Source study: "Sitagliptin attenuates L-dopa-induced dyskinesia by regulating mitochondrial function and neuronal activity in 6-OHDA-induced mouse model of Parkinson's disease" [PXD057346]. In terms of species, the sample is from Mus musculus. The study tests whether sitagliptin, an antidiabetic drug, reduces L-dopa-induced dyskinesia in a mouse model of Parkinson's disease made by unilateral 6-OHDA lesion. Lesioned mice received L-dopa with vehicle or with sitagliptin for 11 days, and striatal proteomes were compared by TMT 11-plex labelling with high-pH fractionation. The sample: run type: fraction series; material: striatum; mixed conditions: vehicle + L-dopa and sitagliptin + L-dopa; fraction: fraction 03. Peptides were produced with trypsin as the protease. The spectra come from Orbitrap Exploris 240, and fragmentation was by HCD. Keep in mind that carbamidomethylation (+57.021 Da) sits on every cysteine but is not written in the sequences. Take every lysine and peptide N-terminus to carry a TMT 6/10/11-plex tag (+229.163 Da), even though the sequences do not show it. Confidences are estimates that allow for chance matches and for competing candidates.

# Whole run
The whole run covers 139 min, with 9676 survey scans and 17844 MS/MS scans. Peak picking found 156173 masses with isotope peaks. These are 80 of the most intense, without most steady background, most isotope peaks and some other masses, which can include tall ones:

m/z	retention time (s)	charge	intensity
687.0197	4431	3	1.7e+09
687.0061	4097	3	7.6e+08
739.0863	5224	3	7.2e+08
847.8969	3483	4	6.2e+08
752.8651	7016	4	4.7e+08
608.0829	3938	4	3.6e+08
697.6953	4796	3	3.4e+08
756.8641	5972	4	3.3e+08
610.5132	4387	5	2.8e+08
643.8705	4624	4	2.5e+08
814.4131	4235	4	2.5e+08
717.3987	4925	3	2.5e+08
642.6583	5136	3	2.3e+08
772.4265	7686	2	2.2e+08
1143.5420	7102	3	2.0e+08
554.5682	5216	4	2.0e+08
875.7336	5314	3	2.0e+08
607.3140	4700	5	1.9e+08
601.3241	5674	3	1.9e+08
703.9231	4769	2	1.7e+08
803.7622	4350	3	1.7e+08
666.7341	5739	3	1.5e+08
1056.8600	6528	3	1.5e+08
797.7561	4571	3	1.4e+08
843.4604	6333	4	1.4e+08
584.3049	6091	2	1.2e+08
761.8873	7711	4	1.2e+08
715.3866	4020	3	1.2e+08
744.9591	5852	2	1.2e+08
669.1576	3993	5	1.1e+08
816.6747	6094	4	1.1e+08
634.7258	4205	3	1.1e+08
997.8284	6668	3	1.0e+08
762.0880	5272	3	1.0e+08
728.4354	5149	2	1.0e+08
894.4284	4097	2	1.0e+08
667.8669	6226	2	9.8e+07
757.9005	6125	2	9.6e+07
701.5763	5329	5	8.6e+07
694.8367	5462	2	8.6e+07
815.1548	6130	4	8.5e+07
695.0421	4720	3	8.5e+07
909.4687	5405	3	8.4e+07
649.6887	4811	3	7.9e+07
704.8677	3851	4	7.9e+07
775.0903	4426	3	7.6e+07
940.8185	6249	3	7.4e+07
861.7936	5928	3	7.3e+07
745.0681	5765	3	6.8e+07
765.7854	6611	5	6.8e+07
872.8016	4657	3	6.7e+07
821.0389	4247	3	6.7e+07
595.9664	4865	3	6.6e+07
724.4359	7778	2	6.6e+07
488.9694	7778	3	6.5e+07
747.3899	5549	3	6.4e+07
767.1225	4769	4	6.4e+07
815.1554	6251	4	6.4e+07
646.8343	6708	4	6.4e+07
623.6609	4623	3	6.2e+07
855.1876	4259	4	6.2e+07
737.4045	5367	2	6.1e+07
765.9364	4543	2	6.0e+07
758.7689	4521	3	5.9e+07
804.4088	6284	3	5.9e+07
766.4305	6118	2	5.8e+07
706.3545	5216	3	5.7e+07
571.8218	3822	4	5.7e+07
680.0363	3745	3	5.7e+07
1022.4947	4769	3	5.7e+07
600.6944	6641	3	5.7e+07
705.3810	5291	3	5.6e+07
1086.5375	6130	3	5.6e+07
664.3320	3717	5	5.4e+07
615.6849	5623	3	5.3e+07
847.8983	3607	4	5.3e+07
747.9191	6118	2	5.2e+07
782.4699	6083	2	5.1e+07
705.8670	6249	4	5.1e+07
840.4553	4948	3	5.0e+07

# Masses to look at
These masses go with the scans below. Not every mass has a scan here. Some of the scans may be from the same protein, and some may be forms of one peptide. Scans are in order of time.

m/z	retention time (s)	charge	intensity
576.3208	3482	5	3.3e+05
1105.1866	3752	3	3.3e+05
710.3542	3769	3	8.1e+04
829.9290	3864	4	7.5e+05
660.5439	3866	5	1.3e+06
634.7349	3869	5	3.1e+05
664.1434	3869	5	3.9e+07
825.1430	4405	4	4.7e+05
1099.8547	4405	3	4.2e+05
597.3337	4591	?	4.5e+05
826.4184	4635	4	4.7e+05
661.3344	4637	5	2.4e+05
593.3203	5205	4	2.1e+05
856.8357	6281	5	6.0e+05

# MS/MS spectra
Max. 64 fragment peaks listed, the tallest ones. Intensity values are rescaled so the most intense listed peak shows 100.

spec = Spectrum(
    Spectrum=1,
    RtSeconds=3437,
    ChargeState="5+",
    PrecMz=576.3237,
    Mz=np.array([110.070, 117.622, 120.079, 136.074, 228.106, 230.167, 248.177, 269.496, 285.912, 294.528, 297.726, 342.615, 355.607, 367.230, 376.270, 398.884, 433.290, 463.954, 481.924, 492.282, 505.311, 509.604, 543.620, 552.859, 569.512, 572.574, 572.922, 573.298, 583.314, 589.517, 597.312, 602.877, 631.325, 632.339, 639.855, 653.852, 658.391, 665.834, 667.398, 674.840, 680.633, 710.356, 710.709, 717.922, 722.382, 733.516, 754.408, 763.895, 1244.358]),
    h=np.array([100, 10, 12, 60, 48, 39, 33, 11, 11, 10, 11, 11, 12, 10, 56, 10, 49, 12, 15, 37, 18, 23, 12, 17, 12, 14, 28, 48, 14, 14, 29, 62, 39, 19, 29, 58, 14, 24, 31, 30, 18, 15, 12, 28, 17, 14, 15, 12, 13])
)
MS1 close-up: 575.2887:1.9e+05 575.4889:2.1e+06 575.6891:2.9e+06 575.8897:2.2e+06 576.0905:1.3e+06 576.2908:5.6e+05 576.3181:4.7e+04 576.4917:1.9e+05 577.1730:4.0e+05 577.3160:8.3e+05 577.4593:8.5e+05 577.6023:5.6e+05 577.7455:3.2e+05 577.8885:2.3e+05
Labelled peaks:
110.070 → immonium H
136.074 → immonium Y
230.167 → cleaved tag
376.270 → y1
481.924 → b10+++
572.922 → precursor-NH3^5
573.298 → b3
597.312 → b8++
602.877 → y6++
653.852 → b9++
658.391 → y7-H2O++
667.398 → y7++
717.922 → y8++
722.382 → b10++
733.516 → y2
763.895 → b11-H2O++
ID: DLDYTRTVLHTETEIQKK, probability 0.90

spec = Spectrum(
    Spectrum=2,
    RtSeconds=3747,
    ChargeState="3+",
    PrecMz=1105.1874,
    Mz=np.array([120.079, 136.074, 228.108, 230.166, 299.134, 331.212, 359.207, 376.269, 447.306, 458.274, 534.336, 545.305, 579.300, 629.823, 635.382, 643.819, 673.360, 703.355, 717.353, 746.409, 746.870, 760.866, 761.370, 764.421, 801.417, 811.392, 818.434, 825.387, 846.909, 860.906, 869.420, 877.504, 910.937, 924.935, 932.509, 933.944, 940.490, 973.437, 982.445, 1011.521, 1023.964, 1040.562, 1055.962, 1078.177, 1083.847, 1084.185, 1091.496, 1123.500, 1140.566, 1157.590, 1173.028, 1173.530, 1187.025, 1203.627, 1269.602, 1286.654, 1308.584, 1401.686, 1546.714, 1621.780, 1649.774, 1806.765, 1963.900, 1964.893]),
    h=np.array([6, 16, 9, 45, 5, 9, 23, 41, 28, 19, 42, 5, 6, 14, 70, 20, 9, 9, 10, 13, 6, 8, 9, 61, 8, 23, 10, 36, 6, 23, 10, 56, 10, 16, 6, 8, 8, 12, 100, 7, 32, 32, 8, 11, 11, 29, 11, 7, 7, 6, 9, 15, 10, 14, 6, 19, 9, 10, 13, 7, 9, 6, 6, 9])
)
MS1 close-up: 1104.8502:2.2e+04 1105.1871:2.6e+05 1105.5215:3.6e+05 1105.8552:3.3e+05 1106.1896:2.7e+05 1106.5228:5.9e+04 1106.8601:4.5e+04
Labelled peaks:
120.079 → immonium F
136.074 → immonium Y
230.166 → cleaved tag
331.212 → a1
359.207 → b1
376.269 → y1
447.306 → y2
458.274 → b2
534.336 → y3
545.305 → b3
579.300 → b8++
635.382 → y4
643.819 → b9++
673.360 → b4
717.353 → b10++
746.409 → y5-H2O
760.866 → b11++
761.370 → b11++ 13C
764.421 → y5
801.417 → b5
825.387 → b12++
860.906 → b13++
877.504 → y6
924.935 → b14++
940.490 → b6-NH3
973.437 → b15-H2O++
982.445 → b15++
1011.521 → b7-NH3
1040.562 → y7
1055.962 → b16++
1083.847 → precursor-CH4SO+++
1084.185 → precursor-CH4SO+++ 13C
1140.566 → b8-NH3
1157.590 → b8
1203.627 → y8
1269.602 → b9-NH3
1286.654 → y9-CH4SO
1401.686 → y10-CH4SO
1621.780 → a12
1649.774 → b12
1963.900 → b15
1964.893 → b15 13C
ID: EVSQQRAEEFSEAQDM[+15.9949]YYLETSAK, probability 0.99

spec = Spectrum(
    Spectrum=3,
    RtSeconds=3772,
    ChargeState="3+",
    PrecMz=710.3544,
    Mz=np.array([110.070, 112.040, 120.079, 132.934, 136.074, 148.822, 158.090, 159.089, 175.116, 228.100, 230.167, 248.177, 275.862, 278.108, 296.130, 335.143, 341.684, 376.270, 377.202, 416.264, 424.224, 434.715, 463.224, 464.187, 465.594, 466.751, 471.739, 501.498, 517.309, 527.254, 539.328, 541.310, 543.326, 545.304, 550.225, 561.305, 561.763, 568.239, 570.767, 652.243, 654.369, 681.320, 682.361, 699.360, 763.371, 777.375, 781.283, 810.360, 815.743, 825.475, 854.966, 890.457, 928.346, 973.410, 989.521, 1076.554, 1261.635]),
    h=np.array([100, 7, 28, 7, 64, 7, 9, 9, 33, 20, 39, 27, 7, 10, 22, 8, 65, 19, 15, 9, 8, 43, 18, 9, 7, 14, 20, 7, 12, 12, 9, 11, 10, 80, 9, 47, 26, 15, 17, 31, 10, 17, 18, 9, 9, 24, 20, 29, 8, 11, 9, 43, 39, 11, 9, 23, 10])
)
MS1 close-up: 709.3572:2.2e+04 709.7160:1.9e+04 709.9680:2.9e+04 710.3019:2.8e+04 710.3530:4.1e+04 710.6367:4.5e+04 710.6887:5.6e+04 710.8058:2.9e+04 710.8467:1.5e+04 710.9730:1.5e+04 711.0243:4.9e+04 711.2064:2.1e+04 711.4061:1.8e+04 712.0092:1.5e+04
Labelled peaks:
110.070 → immonium H
158.090 → y1-NH3
159.089 → immonium W
175.116 → y1
230.167 → cleaved tag
341.684 → b4++
377.202 → b5++
416.264 → b2
434.715 → b6++
463.224 → b7++
517.309 → a3
527.254 → b8++
545.304 → b3
561.305 → y4
561.763 → b9-H2O++
570.767 → b9++
654.369 → a4
682.361 → b4
777.375 → y6
890.457 → y7
989.521 → y8
1076.554 → y9
1261.635 → y11
ID: SVEHADGQSVLTDSLWR, probability 0.99

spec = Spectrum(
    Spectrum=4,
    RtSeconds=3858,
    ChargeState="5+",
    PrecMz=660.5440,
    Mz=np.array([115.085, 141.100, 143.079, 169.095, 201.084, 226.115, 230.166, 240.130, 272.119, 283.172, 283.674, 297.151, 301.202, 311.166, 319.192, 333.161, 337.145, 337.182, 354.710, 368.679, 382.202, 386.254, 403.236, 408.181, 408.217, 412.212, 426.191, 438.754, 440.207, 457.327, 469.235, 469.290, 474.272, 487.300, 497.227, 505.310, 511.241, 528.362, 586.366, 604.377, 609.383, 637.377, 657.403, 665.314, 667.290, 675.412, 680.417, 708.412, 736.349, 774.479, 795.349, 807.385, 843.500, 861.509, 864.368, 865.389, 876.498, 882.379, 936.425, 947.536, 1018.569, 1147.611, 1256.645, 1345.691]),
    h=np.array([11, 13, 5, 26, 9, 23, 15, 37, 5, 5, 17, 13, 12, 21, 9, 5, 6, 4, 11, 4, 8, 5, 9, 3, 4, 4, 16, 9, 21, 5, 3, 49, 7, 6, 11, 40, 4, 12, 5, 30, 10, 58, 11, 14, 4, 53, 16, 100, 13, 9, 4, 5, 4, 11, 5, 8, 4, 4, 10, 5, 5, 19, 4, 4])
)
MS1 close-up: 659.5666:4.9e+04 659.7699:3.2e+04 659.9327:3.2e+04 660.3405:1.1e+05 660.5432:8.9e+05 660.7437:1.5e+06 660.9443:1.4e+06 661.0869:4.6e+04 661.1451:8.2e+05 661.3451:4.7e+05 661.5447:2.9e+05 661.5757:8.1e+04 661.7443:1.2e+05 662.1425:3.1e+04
Labelled peaks:
115.085 → internal AA-CO
141.100 → internal PA-CO
143.079 → internal AA
169.095 → internal PA
201.084 → internal AE
226.115 → internal PQ
230.166 → cleaved tag
240.130 → internal APA
272.119 → internal AAE
297.151 → internal PQA
301.202 → b1
311.166 → internal APAA
337.182 → internal PAPA
382.202 → internal PAAAA
408.217 → internal PAPAA
426.191 → internal AEPQ
440.207 → internal PAAAE
457.327 → internal VK
469.290 → b3
487.300 → y2-H2O
497.227 → internal PQAEA
505.310 → y2
528.362 → internal AVK
586.366 → y3-H2O
604.377 → y3
609.383 → a5
637.377 → b5
657.403 → y4-H2O
675.412 → y4
680.417 → a6
708.412 → b6
774.479 → y5
843.500 → y6-H2O
861.509 → y6
876.498 → b8
947.536 → b9
1018.569 → b10
1147.611 → b11
1256.645 → y10-H2O
1345.691 → y11
ID: APAPAAPAAAEPQAEAPAAAAS[-18.0106]SEQSVAVKE, probability 0.15; or APAPAAPAAAEPQAEAPAAAASS[-18.0106]EQSVAVKE, probability 0.15; or something unlisted, probability 0.70
Too few site-determining ions to place the modification firmly.

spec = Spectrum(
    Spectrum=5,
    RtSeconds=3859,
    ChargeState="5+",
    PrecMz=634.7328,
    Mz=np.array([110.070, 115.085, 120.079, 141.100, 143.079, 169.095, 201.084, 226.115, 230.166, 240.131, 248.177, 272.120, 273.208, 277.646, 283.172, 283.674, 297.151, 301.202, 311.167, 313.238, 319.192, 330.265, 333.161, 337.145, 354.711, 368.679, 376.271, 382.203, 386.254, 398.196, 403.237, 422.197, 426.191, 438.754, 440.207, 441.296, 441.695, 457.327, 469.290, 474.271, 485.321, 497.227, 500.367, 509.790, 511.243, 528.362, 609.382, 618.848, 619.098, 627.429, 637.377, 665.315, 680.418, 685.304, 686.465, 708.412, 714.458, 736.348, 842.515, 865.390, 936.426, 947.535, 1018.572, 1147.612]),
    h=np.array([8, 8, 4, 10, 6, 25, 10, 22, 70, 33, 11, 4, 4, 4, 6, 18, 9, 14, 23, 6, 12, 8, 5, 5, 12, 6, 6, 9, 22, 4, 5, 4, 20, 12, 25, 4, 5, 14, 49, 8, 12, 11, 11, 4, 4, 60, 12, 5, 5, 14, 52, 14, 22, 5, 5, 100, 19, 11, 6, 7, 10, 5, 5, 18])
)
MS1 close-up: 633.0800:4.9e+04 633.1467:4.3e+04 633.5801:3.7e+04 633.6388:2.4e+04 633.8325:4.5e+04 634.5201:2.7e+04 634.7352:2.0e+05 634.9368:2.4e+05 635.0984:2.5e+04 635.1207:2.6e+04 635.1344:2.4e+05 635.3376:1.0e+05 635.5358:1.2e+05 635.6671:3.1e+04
Labelled peaks: -
ID: unidentified

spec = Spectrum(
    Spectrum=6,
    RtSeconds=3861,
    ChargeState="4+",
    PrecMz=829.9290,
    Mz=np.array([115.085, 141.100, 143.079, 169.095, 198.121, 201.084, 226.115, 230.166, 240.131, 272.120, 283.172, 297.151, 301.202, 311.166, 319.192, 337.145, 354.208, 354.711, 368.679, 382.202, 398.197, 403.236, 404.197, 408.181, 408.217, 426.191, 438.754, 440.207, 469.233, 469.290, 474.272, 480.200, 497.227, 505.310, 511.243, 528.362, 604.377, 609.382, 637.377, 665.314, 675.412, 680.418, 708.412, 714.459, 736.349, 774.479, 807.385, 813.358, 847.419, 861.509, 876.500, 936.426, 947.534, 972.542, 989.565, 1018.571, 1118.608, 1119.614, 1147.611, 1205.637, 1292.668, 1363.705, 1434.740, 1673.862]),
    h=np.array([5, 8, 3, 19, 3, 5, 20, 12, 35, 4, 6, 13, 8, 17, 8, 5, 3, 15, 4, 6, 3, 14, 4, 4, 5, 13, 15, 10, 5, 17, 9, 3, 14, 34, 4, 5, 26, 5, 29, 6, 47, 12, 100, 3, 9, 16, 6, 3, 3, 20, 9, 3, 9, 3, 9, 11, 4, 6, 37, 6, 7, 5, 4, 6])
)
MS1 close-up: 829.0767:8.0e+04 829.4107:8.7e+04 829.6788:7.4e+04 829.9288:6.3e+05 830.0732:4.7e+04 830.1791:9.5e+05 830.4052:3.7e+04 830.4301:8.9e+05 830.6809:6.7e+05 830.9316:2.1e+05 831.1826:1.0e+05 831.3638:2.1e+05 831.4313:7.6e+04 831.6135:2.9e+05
Labelled peaks:
115.085 → internal AA-CO
141.100 → internal PA-CO
143.079 → internal AA
169.095 → internal PA
198.121 → internal PQ-CO
201.084 → internal AE
226.115 → internal PQ
230.166 → cleaved tag
240.131 → internal APA
272.120 → internal AAE
297.151 → internal PQA
301.202 → b1
311.166 → internal APAA
382.202 → internal PAAAA
408.217 → internal PAPAA
426.191 → internal AEPQ
440.207 → internal PAAAE
469.233 → internal PAAAAS
469.290 → b3
497.227 → internal PQAEA
505.310 → y2
528.362 → internal AVK
604.377 → y3
609.382 → a5
637.377 → b5
675.412 → y4
680.418 → a6
708.412 → b6
774.479 → y5
861.509 → y6
876.500 → b8
947.534 → b9
972.542 → y7-NH3
989.565 → y7
1018.571 → b10
1118.608 → y8
1119.614 → a11
1147.611 → b11
1205.637 → y9
1292.668 → y10
1363.705 → y11
1434.740 → y12
1673.862 → y15
ID: APAPAAPAAAEPQAEAPAAAASSEQSVAVKE, probability 0.99

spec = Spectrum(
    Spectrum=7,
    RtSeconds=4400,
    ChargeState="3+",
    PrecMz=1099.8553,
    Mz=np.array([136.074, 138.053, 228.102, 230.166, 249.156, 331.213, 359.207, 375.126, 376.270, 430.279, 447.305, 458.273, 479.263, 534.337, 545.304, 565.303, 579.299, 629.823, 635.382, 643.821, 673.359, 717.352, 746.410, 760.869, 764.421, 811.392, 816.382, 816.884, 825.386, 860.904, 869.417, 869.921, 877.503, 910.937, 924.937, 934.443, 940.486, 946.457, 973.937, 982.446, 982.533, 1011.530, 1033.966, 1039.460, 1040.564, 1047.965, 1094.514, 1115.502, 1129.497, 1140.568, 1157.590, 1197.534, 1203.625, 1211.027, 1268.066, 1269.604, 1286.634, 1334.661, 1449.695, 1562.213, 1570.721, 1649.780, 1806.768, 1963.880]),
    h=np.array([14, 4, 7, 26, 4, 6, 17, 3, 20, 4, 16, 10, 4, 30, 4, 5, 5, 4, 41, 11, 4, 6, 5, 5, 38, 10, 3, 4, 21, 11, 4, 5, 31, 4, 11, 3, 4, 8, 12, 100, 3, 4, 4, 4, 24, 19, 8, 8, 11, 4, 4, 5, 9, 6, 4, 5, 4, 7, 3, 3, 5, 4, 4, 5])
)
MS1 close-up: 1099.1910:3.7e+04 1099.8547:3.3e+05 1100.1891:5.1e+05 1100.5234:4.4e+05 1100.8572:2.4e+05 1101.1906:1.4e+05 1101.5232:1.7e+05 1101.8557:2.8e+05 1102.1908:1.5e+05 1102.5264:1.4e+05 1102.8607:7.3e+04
Against scan 2, the neutral mass is about 16.00 Da lighter. Shared peaks include scan 2's y1, y2, y3, y4, y5, y6, y7 and y8. Shifted by that mass, divided by the ion's charge: that scan's b16++ to 1047.965.
Labelled peaks:
136.074 → immonium Y
230.166 → cleaved tag
331.213 → a1
359.207 → b1
375.126 → internal QDM
376.270 → y1
430.279 → a2
447.305 → y2
458.273 → b2
479.263 → b6++
534.337 → y3
545.304 → b3
579.299 → b8++
635.382 → y4
643.821 → b9++
673.359 → b4
717.352 → b10++
746.410 → y5-H2O
760.869 → b11++
764.421 → y5
816.382 → b12-H2O++
816.884 → b12-H2O++ 13C
825.386 → b12++
860.904 → b13++
877.503 → y6
924.937 → b14++
940.486 → b6-NH3
973.937 → b15-NH3++
982.446 → b15++
1011.530 → b7-NH3
1039.460 → b16-NH3++
1040.564 → y7
1047.965 → b16++
1129.497 → b17++
1140.568 → b8-NH3
1157.590 → b8
1203.625 → y8
1211.027 → b18++
1269.604 → b9-NH3
1286.634 → b9
1334.661 → y9
1449.695 → y10
1649.780 → b12
1963.880 → b15
ID: EVSQQRAEEFSEAQDMYYLETSAK, probability 0.99

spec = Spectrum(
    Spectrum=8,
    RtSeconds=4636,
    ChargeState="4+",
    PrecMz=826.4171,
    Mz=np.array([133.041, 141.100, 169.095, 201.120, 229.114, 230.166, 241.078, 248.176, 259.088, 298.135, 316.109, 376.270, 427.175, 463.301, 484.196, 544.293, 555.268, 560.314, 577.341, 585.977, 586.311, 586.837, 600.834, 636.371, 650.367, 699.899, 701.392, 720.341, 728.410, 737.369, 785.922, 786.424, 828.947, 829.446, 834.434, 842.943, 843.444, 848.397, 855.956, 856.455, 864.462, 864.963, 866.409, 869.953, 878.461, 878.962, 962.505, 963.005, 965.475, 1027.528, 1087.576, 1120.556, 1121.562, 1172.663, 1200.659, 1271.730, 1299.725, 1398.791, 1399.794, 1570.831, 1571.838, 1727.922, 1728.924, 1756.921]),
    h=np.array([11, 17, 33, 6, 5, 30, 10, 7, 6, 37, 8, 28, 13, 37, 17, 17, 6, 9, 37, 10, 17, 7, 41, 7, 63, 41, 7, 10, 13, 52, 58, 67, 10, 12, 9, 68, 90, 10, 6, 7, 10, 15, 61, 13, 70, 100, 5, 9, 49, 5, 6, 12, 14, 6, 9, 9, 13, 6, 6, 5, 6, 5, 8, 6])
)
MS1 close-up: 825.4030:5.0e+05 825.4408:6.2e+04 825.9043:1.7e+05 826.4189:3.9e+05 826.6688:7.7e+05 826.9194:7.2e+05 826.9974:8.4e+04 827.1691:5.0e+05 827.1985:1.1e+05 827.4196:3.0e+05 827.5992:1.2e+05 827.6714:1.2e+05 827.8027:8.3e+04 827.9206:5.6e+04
Labelled peaks:
133.041 → immonium C(cam)
141.100 → internal AP-CO
169.095 → internal AP
201.120 → internal VE-CO
229.114 → internal VE
230.166 → cleaved tag
241.078 → internal EE-H2O
259.088 → internal EE
298.135 → internal PAE
316.109 → internal EEG
376.270 → y1
427.175 → internal PAEE
463.301 → y2
484.196 → internal PAEEG
544.293 → b7++
560.314 → y3-NH3
577.341 → y3
600.834 → b8++
650.367 → b9++
699.899 → b10++
720.341 → y4-NH3
728.410 → b11++
737.369 → y4
785.922 → b12++
786.424 → b12++ 13C
834.434 → b13-NH3++
842.943 → b13++
843.444 → b13++ 13C
848.397 → y5-H2O
866.409 → y5
869.953 → b14-NH3++
878.461 → b14++
878.962 → b14++ 13C
962.505 → b16++
963.005 → b16++ 13C
965.475 → y6
1087.576 → b7
1121.562 → y8
1172.663 → a8
1200.659 → b8
1271.730 → a9
1299.725 → b9
1398.791 → b10
1399.794 → b10 13C
1570.831 → b12
1571.838 → b12 13C
ID: TLRCPVMLVVGDNAPAEEGVVECNSK, probability 0.99

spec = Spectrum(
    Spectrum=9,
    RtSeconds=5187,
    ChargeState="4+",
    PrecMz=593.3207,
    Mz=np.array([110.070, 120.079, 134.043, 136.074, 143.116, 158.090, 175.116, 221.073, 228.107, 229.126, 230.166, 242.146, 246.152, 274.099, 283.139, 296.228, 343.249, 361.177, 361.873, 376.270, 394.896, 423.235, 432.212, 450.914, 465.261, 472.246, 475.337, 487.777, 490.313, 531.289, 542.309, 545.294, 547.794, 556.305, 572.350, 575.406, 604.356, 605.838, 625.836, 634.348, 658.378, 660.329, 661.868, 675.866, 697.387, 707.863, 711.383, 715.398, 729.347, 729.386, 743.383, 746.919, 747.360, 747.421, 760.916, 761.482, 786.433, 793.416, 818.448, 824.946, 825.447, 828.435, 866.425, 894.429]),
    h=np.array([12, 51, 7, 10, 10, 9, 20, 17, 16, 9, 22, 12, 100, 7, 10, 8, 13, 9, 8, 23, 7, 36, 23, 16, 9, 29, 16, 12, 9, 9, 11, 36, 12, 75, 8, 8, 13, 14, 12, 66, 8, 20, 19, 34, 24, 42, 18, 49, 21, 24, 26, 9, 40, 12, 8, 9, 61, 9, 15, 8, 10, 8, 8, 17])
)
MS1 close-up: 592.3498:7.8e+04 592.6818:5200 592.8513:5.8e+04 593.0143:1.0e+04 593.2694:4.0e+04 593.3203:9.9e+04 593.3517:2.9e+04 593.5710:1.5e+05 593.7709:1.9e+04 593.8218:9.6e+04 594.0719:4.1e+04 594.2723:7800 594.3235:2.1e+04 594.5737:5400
Labelled peaks:
110.070 → immonium H
120.079 → immonium F
158.090 → y1-NH3
175.116 → y1
229.126 → y2-NH3
230.166 → cleaved tag
242.146 → internal AVA
246.152 → y2
343.249 → b1
361.177 → y3
423.235 → b9+++
432.212 → y4
472.246 → b10+++
487.777 → b6++
490.313 → b2
545.294 → y5
547.794 → b7-NH3++
556.305 → b7++
604.356 → b3
605.838 → b8++
625.836 → b9-NH3++
634.348 → b9++
658.378 → y6
697.387 → y7-H2O
707.863 → b10++
715.398 → y7
743.383 → b11++
786.433 → y8
818.448 → b5
828.435 → b13++
ID: LFNVDRHVGM[+15.9949]AVAGLLADAR, probability 0.99

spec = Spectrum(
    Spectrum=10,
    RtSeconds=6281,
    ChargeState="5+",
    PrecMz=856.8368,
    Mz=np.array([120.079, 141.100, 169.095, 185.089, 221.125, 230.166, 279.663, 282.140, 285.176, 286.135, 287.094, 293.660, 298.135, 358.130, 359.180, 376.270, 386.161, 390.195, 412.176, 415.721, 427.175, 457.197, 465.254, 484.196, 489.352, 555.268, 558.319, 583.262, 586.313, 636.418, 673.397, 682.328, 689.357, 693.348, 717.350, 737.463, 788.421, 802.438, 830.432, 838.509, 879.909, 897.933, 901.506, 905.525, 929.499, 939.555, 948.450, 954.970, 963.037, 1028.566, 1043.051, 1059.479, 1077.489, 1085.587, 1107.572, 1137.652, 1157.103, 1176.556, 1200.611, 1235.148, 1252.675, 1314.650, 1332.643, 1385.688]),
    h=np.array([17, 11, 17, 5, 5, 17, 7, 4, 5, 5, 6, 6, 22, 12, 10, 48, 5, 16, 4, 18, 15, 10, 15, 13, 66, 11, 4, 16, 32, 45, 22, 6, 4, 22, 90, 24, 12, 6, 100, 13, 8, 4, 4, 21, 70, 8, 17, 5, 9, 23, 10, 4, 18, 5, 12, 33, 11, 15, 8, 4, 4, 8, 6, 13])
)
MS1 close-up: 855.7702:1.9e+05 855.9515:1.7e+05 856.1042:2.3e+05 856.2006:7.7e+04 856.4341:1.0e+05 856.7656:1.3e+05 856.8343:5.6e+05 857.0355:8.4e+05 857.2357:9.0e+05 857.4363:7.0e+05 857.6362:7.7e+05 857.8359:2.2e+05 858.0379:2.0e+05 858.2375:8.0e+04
Labelled peaks:
120.079 → immonium F
141.100 → internal AP-CO
169.095 → internal AP
230.166 → cleaved tag
286.135 → internal EGV
287.094 → internal GDN
298.135 → internal PAE
358.130 → internal GDNA
376.270 → y1
386.161 → internal VGDN
390.195 → b1
427.175 → internal PAEE
484.196 → internal PAEEG
489.352 → y2
558.319 → a3
583.262 → internal PAEEGV
586.313 → b3
636.418 → y3
673.397 → internal N[+0.9840]SKL
689.357 → a4
717.350 → b4
737.463 → y4
802.438 → a5
830.432 → b5
838.509 → y5
901.506 → a6
905.525 → y12++
929.499 → b6
939.555 → y6
963.037 → y13++
1028.566 → b7
1043.051 → y14++
1085.587 → b8
1107.572 → y15++
1137.652 → y8
1157.103 → y16++
1200.611 → b9
1235.148 → y18++
1252.675 → y9
1314.650 → b10
1385.688 → b11
ID: CPVMLVVGDNAPAEEGVVECN[+0.9840]SKLDPTTTTFLK, probability 0.98

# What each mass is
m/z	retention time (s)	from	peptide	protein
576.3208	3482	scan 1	DLDYTRTVLHTETEIQKK	Smcr8
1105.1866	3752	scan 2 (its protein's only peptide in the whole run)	EVSQQRAEEFSEAQDM[+15.9949]YYLETSAK	Rab30 (rests on one peptide)
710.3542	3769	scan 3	SVEHADGQSVLTDSLWR	Snx4
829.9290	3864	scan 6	APAPAAPAAAEPQAEAPAAAASSEQSVAVKE	Basp1
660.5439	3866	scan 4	APAPAAPAAAEPQAEAPAAAAS[-18.0106]SEQSVAVKE (only a guess)	Basp1, if the peptide is right
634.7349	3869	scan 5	unassigned	-
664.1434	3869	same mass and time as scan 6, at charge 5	APAPAAPAAAEPQAEAPAAAASSEQSVAVKE	Basp1
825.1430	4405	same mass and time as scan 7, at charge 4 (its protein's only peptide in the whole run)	EVSQQRAEEFSEAQDMYYLETSAK	Rab30 (rests on one peptide)
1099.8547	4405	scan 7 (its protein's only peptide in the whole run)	EVSQQRAEEFSEAQDMYYLETSAK	Rab30 (rests on one peptide)
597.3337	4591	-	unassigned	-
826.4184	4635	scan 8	TLRCPVMLVVGDNAPAEEGVVECNSK	Ndrg4
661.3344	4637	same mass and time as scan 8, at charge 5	TLRCPVMLVVGDNAPAEEGVVECNSK	Ndrg4
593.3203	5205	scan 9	LFNVDRHVGM[+15.9949]AVAGLLADAR	Psma3
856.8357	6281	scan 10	CPVMLVVGDNAPAEEGVVECN[+0.9840]SKLDPTTTTFLK	Ndrg4

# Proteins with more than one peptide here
- Scans 8 and 10: 2 peptides of Protein NDRG4 (Ndrg4, Q8BTG7). These scans cover residues 224-259 of its 352 residues.